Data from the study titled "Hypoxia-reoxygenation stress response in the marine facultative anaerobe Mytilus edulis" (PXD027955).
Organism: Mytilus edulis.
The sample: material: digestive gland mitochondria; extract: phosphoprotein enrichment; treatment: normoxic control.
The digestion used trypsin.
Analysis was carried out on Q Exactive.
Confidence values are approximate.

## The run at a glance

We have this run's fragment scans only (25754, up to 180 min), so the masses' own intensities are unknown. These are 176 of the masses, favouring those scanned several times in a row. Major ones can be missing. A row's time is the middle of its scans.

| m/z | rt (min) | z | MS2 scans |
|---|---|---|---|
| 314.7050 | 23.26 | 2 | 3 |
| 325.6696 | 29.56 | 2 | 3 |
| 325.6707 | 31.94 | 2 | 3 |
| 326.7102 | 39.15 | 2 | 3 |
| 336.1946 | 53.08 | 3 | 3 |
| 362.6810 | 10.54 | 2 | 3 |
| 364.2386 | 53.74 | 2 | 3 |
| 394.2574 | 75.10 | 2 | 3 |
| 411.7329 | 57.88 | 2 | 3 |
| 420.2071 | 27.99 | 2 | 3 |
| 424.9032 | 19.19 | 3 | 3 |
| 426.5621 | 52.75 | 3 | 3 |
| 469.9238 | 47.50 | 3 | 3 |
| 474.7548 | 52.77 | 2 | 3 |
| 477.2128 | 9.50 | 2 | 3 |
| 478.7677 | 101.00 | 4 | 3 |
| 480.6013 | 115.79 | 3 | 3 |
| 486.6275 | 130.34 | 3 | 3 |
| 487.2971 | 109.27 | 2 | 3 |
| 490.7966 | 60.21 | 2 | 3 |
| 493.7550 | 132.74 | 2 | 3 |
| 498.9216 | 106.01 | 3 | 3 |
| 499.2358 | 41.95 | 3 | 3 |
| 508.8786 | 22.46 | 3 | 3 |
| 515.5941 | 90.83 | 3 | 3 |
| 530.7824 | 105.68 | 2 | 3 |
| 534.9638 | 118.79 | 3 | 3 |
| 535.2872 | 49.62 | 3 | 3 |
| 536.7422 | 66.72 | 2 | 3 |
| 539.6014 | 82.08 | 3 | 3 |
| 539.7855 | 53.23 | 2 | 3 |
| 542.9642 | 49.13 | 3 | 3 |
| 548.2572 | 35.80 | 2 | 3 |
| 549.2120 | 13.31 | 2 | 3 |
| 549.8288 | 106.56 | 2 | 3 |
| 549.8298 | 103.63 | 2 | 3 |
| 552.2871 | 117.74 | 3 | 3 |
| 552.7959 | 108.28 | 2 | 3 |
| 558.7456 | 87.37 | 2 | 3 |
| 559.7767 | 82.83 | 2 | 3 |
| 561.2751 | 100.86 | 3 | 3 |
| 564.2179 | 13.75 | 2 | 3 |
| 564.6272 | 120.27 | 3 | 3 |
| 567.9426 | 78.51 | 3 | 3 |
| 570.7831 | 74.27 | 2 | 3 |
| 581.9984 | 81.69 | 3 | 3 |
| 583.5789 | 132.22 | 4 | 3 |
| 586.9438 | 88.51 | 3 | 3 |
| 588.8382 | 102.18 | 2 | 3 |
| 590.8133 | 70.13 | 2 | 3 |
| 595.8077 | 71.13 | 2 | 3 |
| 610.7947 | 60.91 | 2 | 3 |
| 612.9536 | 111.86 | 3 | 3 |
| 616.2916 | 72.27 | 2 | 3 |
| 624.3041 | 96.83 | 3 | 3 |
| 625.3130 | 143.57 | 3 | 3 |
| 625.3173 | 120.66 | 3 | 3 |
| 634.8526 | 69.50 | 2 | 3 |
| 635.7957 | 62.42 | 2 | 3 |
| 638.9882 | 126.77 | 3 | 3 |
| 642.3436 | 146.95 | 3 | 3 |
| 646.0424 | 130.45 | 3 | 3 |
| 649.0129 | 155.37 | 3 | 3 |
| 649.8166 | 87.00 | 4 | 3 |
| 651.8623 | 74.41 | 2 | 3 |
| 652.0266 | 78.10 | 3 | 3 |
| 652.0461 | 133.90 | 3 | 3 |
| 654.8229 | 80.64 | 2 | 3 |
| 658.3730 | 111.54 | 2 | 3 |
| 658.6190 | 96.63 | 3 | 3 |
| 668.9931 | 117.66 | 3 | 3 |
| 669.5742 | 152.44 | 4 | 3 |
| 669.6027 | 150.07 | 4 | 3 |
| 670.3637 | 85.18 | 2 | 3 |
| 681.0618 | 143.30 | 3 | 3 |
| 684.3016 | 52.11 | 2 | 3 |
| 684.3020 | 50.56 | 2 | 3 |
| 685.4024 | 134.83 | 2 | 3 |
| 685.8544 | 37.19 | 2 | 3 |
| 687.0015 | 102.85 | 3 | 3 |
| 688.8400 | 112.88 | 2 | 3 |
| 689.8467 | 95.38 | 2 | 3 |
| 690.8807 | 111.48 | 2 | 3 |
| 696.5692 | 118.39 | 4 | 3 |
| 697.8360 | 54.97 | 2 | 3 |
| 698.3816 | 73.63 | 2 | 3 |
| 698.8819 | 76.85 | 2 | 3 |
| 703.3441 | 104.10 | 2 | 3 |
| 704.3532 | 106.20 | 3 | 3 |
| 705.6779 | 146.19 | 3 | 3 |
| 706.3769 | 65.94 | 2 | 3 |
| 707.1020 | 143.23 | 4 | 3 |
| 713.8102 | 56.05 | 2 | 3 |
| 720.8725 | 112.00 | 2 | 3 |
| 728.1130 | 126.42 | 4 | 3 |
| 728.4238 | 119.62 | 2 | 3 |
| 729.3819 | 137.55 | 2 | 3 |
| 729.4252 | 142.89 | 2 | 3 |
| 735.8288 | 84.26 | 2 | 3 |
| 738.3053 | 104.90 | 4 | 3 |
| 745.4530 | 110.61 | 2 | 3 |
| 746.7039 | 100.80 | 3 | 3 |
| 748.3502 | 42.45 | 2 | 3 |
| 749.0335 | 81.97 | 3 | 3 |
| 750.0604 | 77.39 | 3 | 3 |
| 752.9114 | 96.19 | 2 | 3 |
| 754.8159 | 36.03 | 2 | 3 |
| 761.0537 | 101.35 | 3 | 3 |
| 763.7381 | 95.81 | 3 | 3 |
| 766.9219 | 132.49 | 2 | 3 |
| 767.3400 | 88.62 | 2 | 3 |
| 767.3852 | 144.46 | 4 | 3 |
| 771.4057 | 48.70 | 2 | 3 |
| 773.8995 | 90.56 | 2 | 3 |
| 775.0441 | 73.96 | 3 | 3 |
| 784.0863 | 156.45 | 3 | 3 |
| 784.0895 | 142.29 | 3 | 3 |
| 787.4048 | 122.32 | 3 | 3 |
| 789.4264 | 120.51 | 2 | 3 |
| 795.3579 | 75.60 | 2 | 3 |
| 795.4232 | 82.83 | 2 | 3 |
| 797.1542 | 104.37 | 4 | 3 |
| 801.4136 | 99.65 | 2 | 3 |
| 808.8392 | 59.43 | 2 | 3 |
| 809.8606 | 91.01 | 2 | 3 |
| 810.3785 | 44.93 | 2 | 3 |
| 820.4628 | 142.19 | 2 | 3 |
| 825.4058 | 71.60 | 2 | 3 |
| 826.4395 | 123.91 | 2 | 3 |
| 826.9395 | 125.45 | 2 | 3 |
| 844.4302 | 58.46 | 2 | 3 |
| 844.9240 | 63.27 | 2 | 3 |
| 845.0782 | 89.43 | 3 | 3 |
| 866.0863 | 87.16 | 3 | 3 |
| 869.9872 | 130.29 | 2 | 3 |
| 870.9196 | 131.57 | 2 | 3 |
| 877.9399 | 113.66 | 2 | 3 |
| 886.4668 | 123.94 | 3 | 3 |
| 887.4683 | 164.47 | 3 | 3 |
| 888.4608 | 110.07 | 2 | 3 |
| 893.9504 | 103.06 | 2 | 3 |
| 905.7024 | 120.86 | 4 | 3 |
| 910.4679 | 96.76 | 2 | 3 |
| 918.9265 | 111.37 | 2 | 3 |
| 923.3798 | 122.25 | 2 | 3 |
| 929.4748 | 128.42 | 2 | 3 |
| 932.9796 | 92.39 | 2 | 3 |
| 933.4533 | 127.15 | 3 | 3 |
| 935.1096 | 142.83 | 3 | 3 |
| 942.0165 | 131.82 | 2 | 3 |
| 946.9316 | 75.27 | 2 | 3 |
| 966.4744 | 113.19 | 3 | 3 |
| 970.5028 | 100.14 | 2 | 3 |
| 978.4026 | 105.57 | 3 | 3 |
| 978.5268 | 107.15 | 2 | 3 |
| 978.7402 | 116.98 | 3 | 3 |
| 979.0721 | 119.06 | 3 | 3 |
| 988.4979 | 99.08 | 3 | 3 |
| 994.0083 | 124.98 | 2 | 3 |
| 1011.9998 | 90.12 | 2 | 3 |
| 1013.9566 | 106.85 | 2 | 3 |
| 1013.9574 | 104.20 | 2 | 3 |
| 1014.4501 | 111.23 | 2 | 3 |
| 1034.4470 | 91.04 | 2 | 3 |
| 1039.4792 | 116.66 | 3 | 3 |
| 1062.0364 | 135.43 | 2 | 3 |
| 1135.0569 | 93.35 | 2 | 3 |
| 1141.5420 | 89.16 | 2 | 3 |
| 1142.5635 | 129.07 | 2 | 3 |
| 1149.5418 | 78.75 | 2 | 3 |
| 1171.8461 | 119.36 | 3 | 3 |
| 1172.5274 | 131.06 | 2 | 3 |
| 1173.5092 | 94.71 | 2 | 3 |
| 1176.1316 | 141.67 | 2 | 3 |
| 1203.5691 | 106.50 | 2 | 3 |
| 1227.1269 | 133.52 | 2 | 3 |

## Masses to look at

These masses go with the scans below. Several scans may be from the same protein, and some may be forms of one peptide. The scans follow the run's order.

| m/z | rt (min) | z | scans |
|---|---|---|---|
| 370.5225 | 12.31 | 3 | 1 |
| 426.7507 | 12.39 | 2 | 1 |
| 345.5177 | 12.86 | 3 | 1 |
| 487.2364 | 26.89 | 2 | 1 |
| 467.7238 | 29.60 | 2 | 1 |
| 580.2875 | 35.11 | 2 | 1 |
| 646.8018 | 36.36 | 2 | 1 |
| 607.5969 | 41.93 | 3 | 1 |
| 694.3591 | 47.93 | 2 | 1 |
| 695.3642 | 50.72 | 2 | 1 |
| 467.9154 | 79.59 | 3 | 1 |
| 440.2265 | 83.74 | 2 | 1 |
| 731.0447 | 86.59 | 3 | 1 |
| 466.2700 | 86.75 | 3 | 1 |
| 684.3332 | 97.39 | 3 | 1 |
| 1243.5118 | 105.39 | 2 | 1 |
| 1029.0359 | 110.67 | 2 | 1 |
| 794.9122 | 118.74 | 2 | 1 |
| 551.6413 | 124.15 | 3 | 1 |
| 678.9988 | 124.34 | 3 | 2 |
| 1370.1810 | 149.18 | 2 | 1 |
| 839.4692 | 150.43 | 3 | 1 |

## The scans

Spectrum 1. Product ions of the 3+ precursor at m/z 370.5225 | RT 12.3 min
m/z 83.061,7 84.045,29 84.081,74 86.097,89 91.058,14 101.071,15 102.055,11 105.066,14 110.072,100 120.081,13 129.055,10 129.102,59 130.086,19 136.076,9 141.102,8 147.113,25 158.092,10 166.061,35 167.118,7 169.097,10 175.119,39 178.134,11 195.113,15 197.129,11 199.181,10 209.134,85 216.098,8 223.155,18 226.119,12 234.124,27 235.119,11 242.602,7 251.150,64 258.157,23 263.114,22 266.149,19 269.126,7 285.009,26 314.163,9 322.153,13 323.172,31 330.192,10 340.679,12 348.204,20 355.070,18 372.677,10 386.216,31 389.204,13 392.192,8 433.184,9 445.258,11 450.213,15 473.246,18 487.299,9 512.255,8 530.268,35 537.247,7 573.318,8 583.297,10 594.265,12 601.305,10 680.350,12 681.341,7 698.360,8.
Match: LHPPAGSQM(ox)R
Estimated confidence: 99%
Annotation: 84.045 = imm(Q-17) | 86.097 = imm(L/I) | 101.071 = imm(Q) | 110.072 = imm(H) | 158.092 = y1-17 | 175.119 = y1 | 216.098 = AGS internal | 223.155 = a2 | 226.119 = PAG internal | 251.150 = b2 | 258.157 = y2-64 | 266.149 = PPA internal | 269.126 = y4^2 | 322.153 = y2 | 323.172 = PPAG internal | 330.192 = b3-18 | 348.204 = b3 | 372.677 = y7-18^2 | 386.216 = y3-64 | 433.184 = y3-17 | 445.258 = b4 | 450.213 = y3 | 473.246 = y4-64 | 530.268 = y5-64 | 537.247 = y4 | 573.318 = b6 | 594.265 = y5 | 601.305 = y6-64 | 698.360 = y7-64

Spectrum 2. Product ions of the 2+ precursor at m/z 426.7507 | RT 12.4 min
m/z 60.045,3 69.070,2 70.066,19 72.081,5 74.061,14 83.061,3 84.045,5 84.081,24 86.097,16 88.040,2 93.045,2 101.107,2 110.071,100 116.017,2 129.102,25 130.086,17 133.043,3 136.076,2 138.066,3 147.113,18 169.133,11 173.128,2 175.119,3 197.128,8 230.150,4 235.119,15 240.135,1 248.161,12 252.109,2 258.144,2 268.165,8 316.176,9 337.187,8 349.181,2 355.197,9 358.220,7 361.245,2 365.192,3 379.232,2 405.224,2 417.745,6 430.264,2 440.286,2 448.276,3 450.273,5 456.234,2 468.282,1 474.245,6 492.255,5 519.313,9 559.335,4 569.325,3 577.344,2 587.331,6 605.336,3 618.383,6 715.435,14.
Match: HPVASITK
Estimated confidence: 99%
Annotation: 60.045 = imm(S) | 70.066 = imm(P) | 72.081 = imm(V) | 74.061 = imm(T) | 84.081 = imm(K-17) | 86.097 = imm(L/I) | 101.107 = imm(K) | 110.071 = imm(H) | 129.102 = y1-18 | 130.086 = y1-17 | 147.113 = y1 | 169.133 = PV-28 internal | 197.128 = PV internal | 230.150 = y2-18 | 235.119 = b2 | 240.135 = VAS-18 internal | 248.161 = y2 | 258.144 = VAS internal | 268.165 = PVA internal | 316.176 = b3-18 | 355.197 = PVAS internal | 358.220 = y7^2 | 361.245 = y3 | 405.224 = b4 | 417.745 = parent-18^2 | 430.264 = y4-18 | 448.276 = y4 | 468.282 = PVASI internal | 474.245 = b5-18 | 492.255 = b5 | 519.313 = y5 | 569.325 = PVASIT internal | 577.344 = a6 | 587.331 = b6-18 | 605.336 = b6 | 618.383 = y6 | 715.435 = y7

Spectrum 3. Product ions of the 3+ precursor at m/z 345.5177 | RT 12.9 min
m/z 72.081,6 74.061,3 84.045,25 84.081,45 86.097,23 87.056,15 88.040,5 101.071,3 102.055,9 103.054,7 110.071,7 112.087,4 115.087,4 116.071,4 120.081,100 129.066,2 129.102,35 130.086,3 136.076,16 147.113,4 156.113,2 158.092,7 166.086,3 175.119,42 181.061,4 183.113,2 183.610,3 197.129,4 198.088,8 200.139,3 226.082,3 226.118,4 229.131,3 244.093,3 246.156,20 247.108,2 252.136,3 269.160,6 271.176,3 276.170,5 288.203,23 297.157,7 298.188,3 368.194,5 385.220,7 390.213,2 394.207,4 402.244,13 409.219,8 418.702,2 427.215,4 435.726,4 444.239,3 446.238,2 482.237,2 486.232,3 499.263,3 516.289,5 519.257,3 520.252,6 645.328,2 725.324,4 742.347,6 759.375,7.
Match: FKNENNLR
Estimated confidence: 99%
Annotation: 84.045 = imm(E-18) | 84.081 = imm(K-17) | 86.097 = imm(L/I) | 87.056 = imm(N) | 102.055 = imm(E) | 112.087 = imm(R-17) | 120.081 = imm(F) | 158.092 = y1-17 | 175.119 = y1 | 226.082 = NE-18 internal | 244.093 = NE internal | 271.176 = y2-17 | 276.170 = b2 | 288.203 = y2 | 385.220 = y3-17 | 390.213 = b3 | 402.244 = y3 | 435.726 = y7-17^2 | 444.239 = y7^2 | 486.232 = KNEN internal | 499.263 = y4-17 | 516.289 = y4 | 519.257 = b4 | 645.328 = y5 | 742.347 = y6-17 | 759.375 = y6

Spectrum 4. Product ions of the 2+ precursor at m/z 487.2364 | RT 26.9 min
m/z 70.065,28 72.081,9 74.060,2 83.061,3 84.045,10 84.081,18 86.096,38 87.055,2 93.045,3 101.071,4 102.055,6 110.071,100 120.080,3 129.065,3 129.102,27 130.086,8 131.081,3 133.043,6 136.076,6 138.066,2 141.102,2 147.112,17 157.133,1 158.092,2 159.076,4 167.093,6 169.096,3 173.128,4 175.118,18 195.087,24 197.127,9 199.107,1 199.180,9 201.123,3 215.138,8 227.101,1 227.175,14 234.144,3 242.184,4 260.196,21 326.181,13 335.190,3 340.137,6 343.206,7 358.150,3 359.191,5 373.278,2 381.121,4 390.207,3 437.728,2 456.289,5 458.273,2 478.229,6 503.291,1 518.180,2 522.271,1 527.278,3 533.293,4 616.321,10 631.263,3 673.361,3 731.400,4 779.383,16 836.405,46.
Match: HGYC(cam)LPAR
Estimated confidence: 99%
Annotation: 70.065 = imm(P) | 86.096 = imm(L/I) | 110.071 = imm(H) | 133.043 = imm(C(cam)) | 136.076 = imm(Y) | 141.102 = PA-28 internal | 158.092 = y1-17 | 167.093 = a2 | 169.096 = PA internal | 175.118 = y1 | 195.087 = b2 | 326.181 = y3-17 | 340.137 = b3-18 | 343.206 = y3 | 358.150 = b3 | 381.121 = GYC(cam) internal | 456.289 = y4 | 478.229 = parent-18^2 | 518.180 = b4 | 616.321 = y5 | 631.263 = b5 | 779.383 = y6 | 836.405 = y7

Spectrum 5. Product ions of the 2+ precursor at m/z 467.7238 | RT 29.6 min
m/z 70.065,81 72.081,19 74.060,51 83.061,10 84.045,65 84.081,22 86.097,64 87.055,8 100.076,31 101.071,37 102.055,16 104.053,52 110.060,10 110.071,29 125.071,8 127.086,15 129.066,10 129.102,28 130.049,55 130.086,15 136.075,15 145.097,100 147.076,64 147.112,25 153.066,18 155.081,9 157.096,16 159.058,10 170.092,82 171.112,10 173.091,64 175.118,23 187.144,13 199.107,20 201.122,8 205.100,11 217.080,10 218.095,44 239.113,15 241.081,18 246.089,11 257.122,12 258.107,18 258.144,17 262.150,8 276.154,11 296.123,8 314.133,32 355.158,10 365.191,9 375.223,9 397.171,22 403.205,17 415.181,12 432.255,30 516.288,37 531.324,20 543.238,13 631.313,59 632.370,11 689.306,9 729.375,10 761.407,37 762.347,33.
Match: ATMDINNR
Estimated confidence: 99%
Annotation: 74.060 = imm(T) | 86.097 = imm(L/I) | 87.055 = imm(N) | 104.053 = imm(M) | 145.097 = a2 | 155.081 = b2-18 | 173.091 = b2 | 175.118 = y1 | 403.205 = y3 | 516.288 = y4 | 631.313 = y5 | 762.347 = y6
Likely also present: TAETVGISR, charge 2, m/z 467.25; its peaks: 262.150 = y2 | 432.255 = y4 | 531.324 = y5 | 632.370 = y6 | 761.407 = y7

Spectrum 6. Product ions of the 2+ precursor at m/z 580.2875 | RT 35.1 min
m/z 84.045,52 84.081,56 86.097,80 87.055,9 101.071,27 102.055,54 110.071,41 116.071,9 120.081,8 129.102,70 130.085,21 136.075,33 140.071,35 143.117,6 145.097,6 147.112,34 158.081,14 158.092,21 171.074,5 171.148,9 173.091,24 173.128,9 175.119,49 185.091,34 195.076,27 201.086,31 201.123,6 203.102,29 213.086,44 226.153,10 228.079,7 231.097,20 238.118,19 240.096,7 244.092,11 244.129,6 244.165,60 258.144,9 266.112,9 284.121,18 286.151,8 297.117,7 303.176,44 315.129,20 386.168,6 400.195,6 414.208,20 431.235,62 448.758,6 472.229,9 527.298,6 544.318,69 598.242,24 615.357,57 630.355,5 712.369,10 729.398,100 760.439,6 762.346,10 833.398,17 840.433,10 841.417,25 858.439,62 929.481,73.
Match: ETAENALQQR
Estimated confidence: 99%
Annotation: 84.045 = imm(E-18) | 86.097 = imm(L/I) | 87.055 = imm(N) | 101.071 = imm(Q) | 102.055 = a1 | 145.097 = TA-28 internal | 158.092 = y1-17 | 173.091 = TA internal | 175.119 = y1 | 201.086 = AE internal | 203.102 = a2 | 213.086 = b2-18 | 231.097 = b2 | 244.092 = EN internal | 284.121 = b3-18 | 286.151 = y2-17 | 297.117 = AEN-18 internal | 303.176 = y2 | 315.129 = AEN internal | 386.168 = AENA internal | 414.208 = y3-17 | 431.235 = y3 | 527.298 = y4-17 | 544.318 = y4 | 598.242 = b6-18 | 615.357 = y5 | 712.369 = y6-17 | 729.398 = y6 | 840.433 = y7-18 | 841.417 = y7-17 | 858.439 = y7 | 929.481 = y8

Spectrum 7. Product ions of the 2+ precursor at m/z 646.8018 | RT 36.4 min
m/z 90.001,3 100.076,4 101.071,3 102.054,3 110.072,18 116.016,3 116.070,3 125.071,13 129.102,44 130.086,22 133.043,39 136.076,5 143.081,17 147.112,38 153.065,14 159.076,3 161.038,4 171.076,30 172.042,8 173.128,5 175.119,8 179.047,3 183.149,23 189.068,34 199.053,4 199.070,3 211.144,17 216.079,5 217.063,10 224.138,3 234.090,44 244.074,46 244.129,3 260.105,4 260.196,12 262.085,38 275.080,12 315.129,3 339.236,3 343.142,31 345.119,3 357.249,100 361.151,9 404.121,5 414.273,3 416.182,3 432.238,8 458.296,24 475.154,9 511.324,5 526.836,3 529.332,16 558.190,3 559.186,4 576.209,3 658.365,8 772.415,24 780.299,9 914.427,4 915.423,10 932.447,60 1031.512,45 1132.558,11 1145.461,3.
Match: C(cam)TVC(cam)NEATPIK
Estimated confidence: 99%
Annotation: 102.054 = imm(E) | 129.102 = y1-18 | 130.086 = y1-17 | 133.043 = a1 | 147.112 = y1 | 183.149 = PI-28 internal | 211.144 = PI internal | 234.090 = a2 | 244.074 = b2-18 | 260.105 = VC(cam) internal | 260.196 = y2 | 262.085 = b2 | 275.080 = C(cam)N internal | 315.129 = NEA internal | 339.236 = y3-18 | 343.142 = b3-18 | 357.249 = y3 | 361.151 = b3 | 404.121 = C(cam)NE internal | 458.296 = y4 | 511.324 = y5-18 | 529.332 = y5 | 772.415 = y7 | 914.427 = y8-18 | 915.423 = y8-17 | 932.447 = y8 | 1031.512 = y9 | 1132.558 = y10

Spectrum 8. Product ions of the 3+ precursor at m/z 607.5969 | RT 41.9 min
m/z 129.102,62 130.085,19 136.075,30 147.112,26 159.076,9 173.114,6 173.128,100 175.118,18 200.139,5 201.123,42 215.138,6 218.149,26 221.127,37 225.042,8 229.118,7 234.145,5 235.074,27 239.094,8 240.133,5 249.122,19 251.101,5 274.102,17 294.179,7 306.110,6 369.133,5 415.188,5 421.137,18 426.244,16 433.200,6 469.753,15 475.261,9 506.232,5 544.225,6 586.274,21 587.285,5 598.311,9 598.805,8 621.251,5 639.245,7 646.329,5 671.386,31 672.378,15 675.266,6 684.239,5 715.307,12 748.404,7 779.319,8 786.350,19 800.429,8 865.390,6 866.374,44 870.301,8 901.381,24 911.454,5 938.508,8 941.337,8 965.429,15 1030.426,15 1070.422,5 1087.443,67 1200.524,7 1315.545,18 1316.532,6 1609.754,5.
Match: TVM(ox)SADIGEDAEC(cam)HAAK
Estimated confidence: 99%
Annotation: 129.102 = y1-18 | 130.085 = y1-17 | 147.112 = y1 | 159.076 = SA internal | 173.128 = a2 | 200.139 = y2-18 | 201.123 = b2 | 218.149 = y2 | 229.118 = DI internal | 235.074 = M(ox)S internal | 274.102 = SAD internal | 306.110 = M(ox)SA internal | 369.133 = C(cam)HA internal | 421.137 = M(ox)SAD internal | 426.244 = y4 | 544.225 = y10^2 | 586.274 = y5 | 621.251 = b6 | 786.350 = y7 | 901.381 = y8 | 1030.426 = y9 | 1070.422 = y10-17 | 1087.443 = y10 | 1200.524 = y11 | 1315.545 = y12

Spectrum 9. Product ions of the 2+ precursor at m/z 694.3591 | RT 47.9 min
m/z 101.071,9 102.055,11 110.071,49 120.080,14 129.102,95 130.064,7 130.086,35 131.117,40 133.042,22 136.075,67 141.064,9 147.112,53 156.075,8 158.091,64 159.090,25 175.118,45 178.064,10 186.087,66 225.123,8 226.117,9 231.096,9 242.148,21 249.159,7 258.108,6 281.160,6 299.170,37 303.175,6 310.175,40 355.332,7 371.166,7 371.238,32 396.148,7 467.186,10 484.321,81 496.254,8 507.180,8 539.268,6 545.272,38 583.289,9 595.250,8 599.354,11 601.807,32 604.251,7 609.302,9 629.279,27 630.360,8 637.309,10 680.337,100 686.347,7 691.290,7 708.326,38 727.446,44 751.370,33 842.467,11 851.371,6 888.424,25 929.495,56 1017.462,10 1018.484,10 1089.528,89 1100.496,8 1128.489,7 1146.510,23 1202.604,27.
Match: NALC(cam)SDKDLPVR
Estimated confidence: 90%
Annotation: 133.042 = imm(C(cam)) | 158.091 = a2 | 175.118 = y1 | 186.087 = b2 | 281.160 = b3-18 | 299.170 = b3 | 371.238 = y3 | 484.321 = y4 | 545.272 = y9^2 | 599.354 = y5 | 601.807 = y10^2 | 727.446 = y6 | 842.467 = y7 | 929.495 = y8 | 1017.462 = b9 | 1089.528 = y9 | 1202.604 = y10

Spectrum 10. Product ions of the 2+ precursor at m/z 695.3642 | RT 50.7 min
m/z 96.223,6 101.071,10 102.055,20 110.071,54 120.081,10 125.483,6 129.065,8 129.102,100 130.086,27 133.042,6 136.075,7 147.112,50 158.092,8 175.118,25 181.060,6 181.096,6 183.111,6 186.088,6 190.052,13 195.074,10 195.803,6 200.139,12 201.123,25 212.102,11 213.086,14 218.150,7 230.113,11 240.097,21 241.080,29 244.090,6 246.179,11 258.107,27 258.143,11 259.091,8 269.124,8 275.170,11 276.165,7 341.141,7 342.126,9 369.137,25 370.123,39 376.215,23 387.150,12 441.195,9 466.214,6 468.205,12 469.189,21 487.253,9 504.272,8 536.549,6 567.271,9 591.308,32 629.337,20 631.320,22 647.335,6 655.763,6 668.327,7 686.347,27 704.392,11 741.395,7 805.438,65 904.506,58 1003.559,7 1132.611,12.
Match: QEEVVTLSQTQK
Estimated confidence: 99%
Annotation: 101.071 = a1 | 102.055 = imm(E) | 129.102 = y1-18 | 130.086 = y1-17 | 147.112 = y1 | 183.111 = VT-18 internal | 201.123 = VT internal | 230.113 = a2 | 240.097 = b2-18 | 241.080 = b2-17 | 258.107 = b2 | 258.143 = y2-17 | 259.091 = EE internal | 275.170 = y2 | 369.137 = b3-18 | 370.123 = b3-17 | 376.215 = y3 | 387.150 = b3 | 468.205 = b4-18 | 469.189 = b4-17 | 487.253 = y4-17 | 504.272 = y4 | 567.271 = b5-18 | 591.308 = y5 | 668.327 = b6-18 | 704.392 = y6 | 805.438 = y7 | 904.506 = y8 | 1132.611 = y10

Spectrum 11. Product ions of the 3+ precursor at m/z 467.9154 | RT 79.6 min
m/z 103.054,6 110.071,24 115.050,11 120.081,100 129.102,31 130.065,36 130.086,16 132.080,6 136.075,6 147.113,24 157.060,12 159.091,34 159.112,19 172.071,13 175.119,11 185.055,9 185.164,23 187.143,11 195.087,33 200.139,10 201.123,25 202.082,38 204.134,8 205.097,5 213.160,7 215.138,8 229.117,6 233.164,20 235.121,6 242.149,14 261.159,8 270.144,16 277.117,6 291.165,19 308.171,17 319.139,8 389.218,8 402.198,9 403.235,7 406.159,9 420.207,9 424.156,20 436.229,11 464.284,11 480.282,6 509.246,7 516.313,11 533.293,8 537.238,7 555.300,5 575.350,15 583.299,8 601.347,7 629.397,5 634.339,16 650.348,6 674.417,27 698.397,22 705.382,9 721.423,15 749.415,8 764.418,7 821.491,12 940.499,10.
Match: SNIFGNAPHGLFK
Estimated confidence: 99%
Annotation: 110.071 = imm(H) | 120.081 = imm(F) | 129.102 = y1-18 | 130.086 = y1-17 | 147.113 = y1 | 185.055 = b2-17 | 202.082 = b2 | 204.134 = y3^2 | 308.171 = HGL internal | 319.139 = FGN internal | 464.284 = y4 | 601.347 = y5 | 698.397 = y6 | 940.499 = y9

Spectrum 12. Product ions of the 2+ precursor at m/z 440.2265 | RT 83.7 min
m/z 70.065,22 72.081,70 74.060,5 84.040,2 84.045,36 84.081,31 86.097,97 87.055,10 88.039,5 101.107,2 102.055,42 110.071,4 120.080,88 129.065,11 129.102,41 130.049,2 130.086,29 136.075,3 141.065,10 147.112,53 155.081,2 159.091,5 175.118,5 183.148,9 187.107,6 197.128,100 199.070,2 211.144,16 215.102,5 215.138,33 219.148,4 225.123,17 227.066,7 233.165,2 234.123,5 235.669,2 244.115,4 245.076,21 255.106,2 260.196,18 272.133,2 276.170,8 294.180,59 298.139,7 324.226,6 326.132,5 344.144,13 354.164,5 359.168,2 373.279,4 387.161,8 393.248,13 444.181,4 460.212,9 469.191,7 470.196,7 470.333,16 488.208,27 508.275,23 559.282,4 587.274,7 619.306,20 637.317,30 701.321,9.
Match: ELEDVFK
Estimated confidence: 99%
Annotation: 72.081 = imm(V) | 84.045 = imm(E-18) | 84.081 = imm(K-17) | 86.097 = imm(L/I) | 88.039 = imm(D) | 101.107 = imm(K) | 102.055 = a1 | 120.080 = imm(F) | 129.102 = y1-18 | 130.086 = y1-17 | 147.112 = y1 | 187.107 = DV-28 internal | 215.102 = DV internal | 215.138 = a2 | 225.123 = b2-18 | 227.066 = ED-18 internal | 245.076 = ED internal | 276.170 = y2-18 | 294.180 = y2 | 326.132 = EDV-18 internal | 344.144 = EDV internal | 354.164 = b3-18 | 393.248 = y3 | 469.191 = b4-18 | 508.275 = y4 | 619.306 = y5-18 | 637.317 = y5
Likely also present: DRDTVNFPILK, charge 3, m/z 439.91; its peaks: 260.196 = y2 | 272.133 = b2 | 373.279 = y3 | 387.161 = b3 | 470.333 = y4 | 488.208 = b4 | 587.274 = b5 | 701.321 = b6

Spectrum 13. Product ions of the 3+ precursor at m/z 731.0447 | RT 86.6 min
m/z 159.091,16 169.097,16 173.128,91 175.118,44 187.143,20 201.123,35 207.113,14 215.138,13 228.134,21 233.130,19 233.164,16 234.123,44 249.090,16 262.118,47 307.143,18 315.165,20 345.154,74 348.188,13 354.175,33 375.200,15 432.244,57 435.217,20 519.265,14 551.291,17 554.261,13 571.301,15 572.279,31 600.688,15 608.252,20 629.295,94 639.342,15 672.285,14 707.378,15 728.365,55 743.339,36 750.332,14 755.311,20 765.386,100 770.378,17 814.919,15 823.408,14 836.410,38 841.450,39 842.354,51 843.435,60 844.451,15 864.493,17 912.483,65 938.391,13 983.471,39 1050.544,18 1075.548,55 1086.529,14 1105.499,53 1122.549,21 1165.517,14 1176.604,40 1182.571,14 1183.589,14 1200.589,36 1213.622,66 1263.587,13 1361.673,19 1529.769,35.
Match: SINFTVPAGQTYALVGHSGSGK
Estimated confidence: 99%
Annotation: 173.128 = a2 | 201.123 = b2 | 315.165 = b3 | 348.188 = y4 | 354.175 = PAGQ internal | 375.200 = INF internal | 435.217 = y5 | 554.261 = y6-18 | 572.279 = y6 | 629.295 = y7 | 728.365 = y8 | 765.386 = y16^2 | 814.919 = y17^2 | 841.450 = y9 | 912.483 = y10 | 1075.548 = y11 | 1176.604 = y12 | 1361.673 = y14 | 1529.769 = y16

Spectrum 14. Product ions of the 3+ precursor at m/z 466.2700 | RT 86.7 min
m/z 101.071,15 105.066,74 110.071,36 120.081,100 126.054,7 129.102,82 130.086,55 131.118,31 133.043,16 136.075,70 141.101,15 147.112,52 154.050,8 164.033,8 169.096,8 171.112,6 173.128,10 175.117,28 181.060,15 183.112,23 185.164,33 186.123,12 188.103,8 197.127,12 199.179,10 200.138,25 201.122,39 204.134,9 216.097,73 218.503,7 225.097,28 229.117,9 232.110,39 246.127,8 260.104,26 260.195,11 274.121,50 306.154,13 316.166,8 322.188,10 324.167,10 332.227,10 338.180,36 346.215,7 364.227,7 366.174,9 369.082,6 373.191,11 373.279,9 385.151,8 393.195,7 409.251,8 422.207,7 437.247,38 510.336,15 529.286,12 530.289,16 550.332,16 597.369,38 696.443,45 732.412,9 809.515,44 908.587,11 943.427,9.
Match: SQLC(cam)VIVSHIIK
Estimated confidence: 99%
Annotation: 101.071 = imm(Q) | 110.071 = imm(H) | 129.102 = y1-18 | 130.086 = y1-17 | 133.043 = imm(C(cam)) | 147.112 = y1 | 188.103 = a2 | 216.097 = b2 | 260.195 = y2 | 306.154 = VSH-18 internal | 324.167 = VSH internal | 338.180 = SHI internal | 373.191 = LC(cam)V internal | 373.279 = y3 | 437.247 = IVSH internal | 510.336 = y4 | 597.369 = y5 | 696.443 = y6 | 809.515 = y7 | 908.587 = y8

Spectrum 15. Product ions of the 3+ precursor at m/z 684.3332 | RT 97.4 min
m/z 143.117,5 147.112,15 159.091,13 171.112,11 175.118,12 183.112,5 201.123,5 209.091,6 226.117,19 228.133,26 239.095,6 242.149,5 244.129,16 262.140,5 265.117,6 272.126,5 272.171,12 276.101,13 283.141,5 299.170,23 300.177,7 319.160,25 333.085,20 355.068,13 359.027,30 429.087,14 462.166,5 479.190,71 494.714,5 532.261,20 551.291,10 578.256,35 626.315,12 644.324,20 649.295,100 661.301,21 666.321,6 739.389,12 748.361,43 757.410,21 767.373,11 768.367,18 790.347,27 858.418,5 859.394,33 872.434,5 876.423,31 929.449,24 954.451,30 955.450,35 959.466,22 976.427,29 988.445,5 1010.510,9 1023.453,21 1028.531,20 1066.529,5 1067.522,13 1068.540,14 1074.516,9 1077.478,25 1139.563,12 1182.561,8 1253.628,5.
Match: DKTEGLLDGVM(ox)QVAVC(pam)GTQ
Estimated confidence: 45%
Other contenders: none of these (55%)
Annotation: 143.117 = GL-28 internal | 171.112 = GL internal | 226.117 = b2-18 | 228.133 = QV internal | 244.129 = b2 | 276.101 = M(ox)Q internal | 299.170 = QVA internal | 462.166 = y4-17 | 479.190 = y4 | 578.256 = y5 | 626.315 = b6-18 | 644.324 = b6 | 649.295 = y6 | 739.389 = b7-18 | 748.361 = y7 | 757.410 = b7 | 858.418 = y8-18 | 859.394 = y8-17 | 872.434 = b8 | 876.423 = y8 | 929.449 = b9 | 959.466 = y18-18^2 | 1010.510 = b10-18 | 1023.453 = y9 | 1028.531 = b10

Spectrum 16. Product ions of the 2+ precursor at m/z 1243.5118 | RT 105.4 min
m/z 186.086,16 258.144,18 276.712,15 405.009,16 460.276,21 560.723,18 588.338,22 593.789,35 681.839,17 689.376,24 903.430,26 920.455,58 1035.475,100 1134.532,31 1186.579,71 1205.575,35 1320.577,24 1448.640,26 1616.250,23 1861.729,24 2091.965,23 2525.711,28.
Match: NADM(ox)SEDMQQDAVDC(cam)ATQALEK
Estimated confidence: 55%
Other contenders: NADMSEDM(ox)QQDAVDC(cam)ATQALEK (35%)
Annotation (best match): 186.086 = b2 | 258.144 = y2-18 | 460.276 = y4 | 588.338 = y5 | 689.376 = y6 | 903.430 = y8-17 | 920.455 = y8 | 1035.475 = y9 | 1134.532 = y10 | 1205.575 = y11 | 1320.577 = y12 | 1448.640 = y13

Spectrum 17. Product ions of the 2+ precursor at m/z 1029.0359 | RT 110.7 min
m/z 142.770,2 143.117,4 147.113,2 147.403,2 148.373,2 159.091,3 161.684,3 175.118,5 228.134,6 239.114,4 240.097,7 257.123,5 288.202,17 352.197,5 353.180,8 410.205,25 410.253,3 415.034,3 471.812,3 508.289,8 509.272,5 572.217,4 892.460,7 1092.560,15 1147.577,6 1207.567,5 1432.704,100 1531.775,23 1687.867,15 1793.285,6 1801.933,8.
Match: QQIGVVPQDTVLFNDDIR
Estimated confidence: 90%
Annotation: 175.118 = y1 | 239.114 = b2-18 | 240.097 = b2-17 | 257.123 = b2 | 288.202 = y2 | 352.197 = b3-18 | 353.180 = b3-17 | 410.205 = b4-17 | 508.289 = b5-18 | 509.272 = b5-17 | 892.460 = y7 | 1092.560 = y9 | 1432.704 = y12 | 1531.775 = y13 | 1687.867 = y15

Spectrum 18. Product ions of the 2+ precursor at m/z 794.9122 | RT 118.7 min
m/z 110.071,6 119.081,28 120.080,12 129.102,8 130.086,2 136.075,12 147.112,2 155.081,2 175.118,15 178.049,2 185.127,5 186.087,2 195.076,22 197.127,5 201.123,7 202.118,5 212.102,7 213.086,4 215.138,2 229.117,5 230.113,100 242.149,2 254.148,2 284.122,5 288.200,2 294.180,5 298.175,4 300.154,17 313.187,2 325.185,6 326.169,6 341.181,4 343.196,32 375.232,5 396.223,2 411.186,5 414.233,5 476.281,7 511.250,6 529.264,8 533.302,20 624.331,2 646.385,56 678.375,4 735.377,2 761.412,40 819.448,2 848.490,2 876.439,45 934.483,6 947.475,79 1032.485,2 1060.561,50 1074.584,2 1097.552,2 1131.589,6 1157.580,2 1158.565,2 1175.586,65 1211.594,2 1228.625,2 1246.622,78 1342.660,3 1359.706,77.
Match: TQLAN(deam)LADDIGTSIR
Estimated confidence: 99%
Annotation: 175.118 = y1 | 185.127 = LA internal | 201.123 = SI internal | 202.118 = a2 | 212.102 = b2-18 | 213.086 = b2-17 | 229.117 = N(deam)L internal | 230.113 = b2 | 242.149 = QL internal | 288.200 = y2 | 300.154 = LAN(deam) internal | 313.187 = QLA internal | 325.185 = b3-18 | 326.169 = b3-17 | 343.196 = b3 | 375.232 = y3 | 396.223 = b4-18 | 414.233 = b4 | 476.281 = y4 | 511.250 = b5-18 | 529.264 = b5 | 533.302 = y5 | 624.331 = b6-18 | 646.385 = y6 | 735.377 = y14-18^2 | 761.412 = y7 | 876.439 = y8 | 947.475 = y9 | 1060.561 = y10 | 1157.580 = y11-18 | 1158.565 = y11-17 | 1175.586 = y11 | 1246.622 = y12 | 1359.706 = y13

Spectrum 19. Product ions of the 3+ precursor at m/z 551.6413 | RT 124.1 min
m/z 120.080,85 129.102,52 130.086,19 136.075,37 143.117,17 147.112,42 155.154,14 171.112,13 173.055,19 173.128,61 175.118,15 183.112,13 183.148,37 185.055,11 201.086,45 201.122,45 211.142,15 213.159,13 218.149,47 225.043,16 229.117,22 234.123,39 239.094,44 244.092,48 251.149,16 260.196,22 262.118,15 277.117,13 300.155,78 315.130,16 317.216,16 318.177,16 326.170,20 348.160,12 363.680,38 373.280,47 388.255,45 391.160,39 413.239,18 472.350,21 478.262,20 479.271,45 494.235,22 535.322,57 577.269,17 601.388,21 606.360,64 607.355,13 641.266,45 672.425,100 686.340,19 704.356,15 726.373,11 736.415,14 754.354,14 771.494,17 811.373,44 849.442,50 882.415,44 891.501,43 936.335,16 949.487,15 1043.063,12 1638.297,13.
Match: DGALHM(ox)IGAVAEVLLK
Estimated confidence: 99%
Annotation: 129.102 = y1-18 | 130.086 = y1-17 | 147.112 = y1 | 173.055 = b2 | 244.092 = b3 | 260.196 = y2 | 300.155 = VAE internal | 373.280 = y3 | 413.239 = AEVL internal | 472.350 = y4 | 494.235 = b5 | 577.269 = b6-64 | 601.388 = y5 | 641.266 = b6 | 672.425 = y6 | 754.354 = b7 | 771.494 = y7 | 811.373 = b8 | 882.415 = b9
Likely also present: TVNFELVNEAFAVAK, charge 3, m/z 551.30; its peaks: 201.122 = b2 | 218.149 = y2 | 317.216 = y3 | 388.255 = y4 | 535.322 = y5 | 606.360 = y6 | 704.356 = b6 | 849.442 = y8

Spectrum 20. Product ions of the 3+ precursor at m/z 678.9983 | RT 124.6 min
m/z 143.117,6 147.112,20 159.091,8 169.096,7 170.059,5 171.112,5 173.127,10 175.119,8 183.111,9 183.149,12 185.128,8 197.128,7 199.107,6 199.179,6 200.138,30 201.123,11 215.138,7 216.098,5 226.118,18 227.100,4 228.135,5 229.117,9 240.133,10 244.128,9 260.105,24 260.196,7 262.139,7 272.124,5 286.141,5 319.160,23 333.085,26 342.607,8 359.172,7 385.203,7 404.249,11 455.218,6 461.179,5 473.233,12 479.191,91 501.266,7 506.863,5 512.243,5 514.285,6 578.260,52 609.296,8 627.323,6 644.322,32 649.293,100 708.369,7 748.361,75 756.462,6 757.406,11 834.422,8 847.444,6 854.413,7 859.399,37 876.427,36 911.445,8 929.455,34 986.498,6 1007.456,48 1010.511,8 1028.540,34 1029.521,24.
Match: DKTEGLLDGVMQVAVC(pam)GTQ
Estimated confidence: 35%
Other contenders: none of these (65%)
Annotation: 143.117 = GL-28 internal | 171.112 = GL internal | 200.138 = QV-28 internal | 201.123 = LD-28 internal | 226.118 = b2-18 | 227.100 = b2-17 | 228.135 = QV internal | 229.117 = LD internal | 244.128 = b2 | 260.105 = MQ internal | 272.124 = DGV internal | 286.141 = LDG internal | 359.172 = VMQ internal | 461.179 = y4-18 | 479.191 = y4 | 578.260 = y5 | 644.322 = b6 | 649.293 = y6 | 748.361 = y7 | 757.406 = b7 | 854.413 = b8-18 | 859.399 = y8-17 | 876.427 = y8 | 911.445 = b9-18 | 929.455 = b9 | 1007.456 = y9 | 1010.511 = b10-18

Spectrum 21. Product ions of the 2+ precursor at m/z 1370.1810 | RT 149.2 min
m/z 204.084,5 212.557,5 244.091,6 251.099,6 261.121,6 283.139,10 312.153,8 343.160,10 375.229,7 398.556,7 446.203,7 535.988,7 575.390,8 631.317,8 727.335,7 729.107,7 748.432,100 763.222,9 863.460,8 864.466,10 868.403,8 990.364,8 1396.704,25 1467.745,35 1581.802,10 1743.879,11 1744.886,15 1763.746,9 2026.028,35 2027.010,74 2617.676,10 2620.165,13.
Match: VDQLEEPGQYIAGFITDDPYLVTR
Estimated confidence: 90%
Annotation: 244.091 = DQ internal | 261.121 = PY internal | 283.139 = PGQ internal | 343.160 = b3 | 375.229 = y3 | 446.203 = PGQY internal | 748.432 = y6 | 863.460 = y7 | 868.403 = b8 | 1396.704 = y12 | 1467.745 = y13 | 1743.879 = y15 | 1744.886 = y15 13C | 2026.028 = y18

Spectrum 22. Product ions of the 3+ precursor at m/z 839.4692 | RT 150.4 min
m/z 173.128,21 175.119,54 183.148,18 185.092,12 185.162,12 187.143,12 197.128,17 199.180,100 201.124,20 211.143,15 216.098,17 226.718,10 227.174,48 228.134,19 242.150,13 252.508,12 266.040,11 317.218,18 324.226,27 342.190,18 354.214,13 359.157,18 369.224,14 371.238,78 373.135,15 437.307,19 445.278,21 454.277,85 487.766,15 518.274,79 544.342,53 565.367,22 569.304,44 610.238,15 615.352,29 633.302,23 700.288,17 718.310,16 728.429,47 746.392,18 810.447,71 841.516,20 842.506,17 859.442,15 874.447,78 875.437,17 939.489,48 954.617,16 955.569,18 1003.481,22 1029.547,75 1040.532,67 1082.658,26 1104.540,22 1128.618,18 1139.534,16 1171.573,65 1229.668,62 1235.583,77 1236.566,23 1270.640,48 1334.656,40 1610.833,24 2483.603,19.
Match: IIGFSPLLLQVVMTEQLDM(ox)PVR selected as M+1
Estimated confidence: 90%
Annotation: 175.119 = y1 | 199.180 = a2 | 227.174 = b2 | 324.226 = PLL internal | 354.214 = y3-17 | 359.157 = TEQ internal | 371.238 = y3 | 454.277 = y4-64 | 518.274 = y4 | 565.367 = PLLLQ internal | 569.304 = y5-64 | 615.352 = b6 | 633.302 = y5 | 728.429 = b7 | 746.392 = y6 | 810.447 = y7-64 | 841.516 = b8 | 874.447 = y7 | 939.489 = y8-64 | 954.617 = b9 | 1003.481 = y8 | 1040.532 = y9-64 | 1082.658 = b10 | 1104.540 = y9 | 1171.573 = y10-64 | 1235.583 = y10 | 1270.640 = y11-64 | 1334.656 = y11

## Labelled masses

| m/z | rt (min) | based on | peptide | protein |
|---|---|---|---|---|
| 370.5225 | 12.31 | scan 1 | LHPPAGSQM(ox)R | Major facilitator superfamily (MFS) profile domain-containing protein (A0A8S3QGH7) |
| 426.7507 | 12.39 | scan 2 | HPVASITK | Integrin beta (A0A8S3T154) |
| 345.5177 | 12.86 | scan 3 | FKNENNLR | IPO7 (A0A8S3PUA7) |
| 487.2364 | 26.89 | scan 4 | HGYC(cam)LPAR | Protein sleepless (A0A8S3V218) |
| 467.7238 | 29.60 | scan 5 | ATMDINNR | IPO7 (A0A8S3PUA7) |
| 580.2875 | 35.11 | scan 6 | ETAENALQQR | Large ribosomal subunit protein mL46 (A0A8S3QBV8) |
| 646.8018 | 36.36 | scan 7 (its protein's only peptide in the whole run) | C(cam)TVC(cam)NEATPIK | Phosphatidylinositol-4,5-bisphosphate 4-phosphatase (A0A8S3RZQ3) (rests on one peptide) |
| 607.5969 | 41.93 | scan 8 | TVM(ox)SADIGEDAEC(cam)HAAK | IPO7 (A0A8S3PUA7) |
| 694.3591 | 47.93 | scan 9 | NALC(cam)SDKDLPVR | IPO7 (A0A8S3PUA7) |
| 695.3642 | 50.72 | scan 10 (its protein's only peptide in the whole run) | QEEVVTLSQTQK | Cytochrome c oxidase subunit 4 (A0A8S3RP45) (rests on one peptide) |
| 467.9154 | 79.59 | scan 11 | SNIFGNAPHGLFK | Large ribosomal subunit protein mL46 (A0A8S3QBV8) |
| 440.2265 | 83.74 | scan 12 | ELEDVFK | IPO7 (A0A8S3PUA7) |
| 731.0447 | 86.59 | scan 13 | SINFTVPAGQTYALVGHSGSGK | ATP-binding cassette sub-family B member 6 (A0A8S3V123) |
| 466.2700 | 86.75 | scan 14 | SQLC(cam)VIVSHIIK | IPO7 (A0A8S3PUA7) |
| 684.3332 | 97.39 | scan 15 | DKTEGLLDGVM(ox)QVAVC(pam)GTQ (only a guess) | Integrin beta (A0A8S3T154), if the peptide is right |
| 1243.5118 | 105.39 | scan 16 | NADM(ox)SEDMQQDAVDC(cam)ATQALEK (site uncertain) | DYNLL (A0A8S3Q0J5) |
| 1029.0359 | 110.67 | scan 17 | QQIGVVPQDTVLFNDDIR | ATP-binding cassette sub-family B member 6 (A0A8S3V123) |
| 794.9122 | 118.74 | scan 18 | TQLAN(deam)LADDIGTSIR | Integrin beta (A0A8S3T154) |
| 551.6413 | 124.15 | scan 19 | DGALHM(ox)IGAVAEVLLK | IPO7 (A0A8S3PUA7) |
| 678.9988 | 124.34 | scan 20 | DKTEGLLDGVMQVAVC(pam)GTQ (only a guess) | Integrin beta (A0A8S3T154), if the peptide is right |
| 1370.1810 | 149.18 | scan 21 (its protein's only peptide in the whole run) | VDQLEEPGQYIAGFITDDPYLVTR | Choline monooxygenase, chloroplastic (A0A8S3R3L6) (rests on one peptide) |
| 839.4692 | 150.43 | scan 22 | IIGFSPLLLQVVMTEQLDM(ox)PVR selected as M+1 | IPO7 (A0A8S3PUA7) |

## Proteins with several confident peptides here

- Scans 2 and 18: 2 peptides of Integrin beta (MEDL_40100, A0A8S3T154). These scans cover residues 191-198 and 262-276 of its 368 residues. Scans 15 and 20 may belong here too.
- Scans 3, 5, 8, 9, 12, 14, 19 and 22: 8 peptides of IPO7 (MEDL_3039, A0A8S3PUA7). These scans cover residues 12-19, 32-53, 109-120, 431-446, 489-496, 504-515, 723-739 and 994-1000 of its 1035 residues.
- Scans 6 and 11: 2 peptides of Large ribosomal subunit protein mL46 (MEDL_8385, A0A8S3QBV8). These scans cover residues 182-191 and 198-210 of its 277 residues.
- Scans 13 and 17: 2 peptides of ATP-binding cassette sub-family B member 6 (MEDL_62644, A0A8S3V123). These scans cover residues 603-624 and 659-676 of its 841 residues.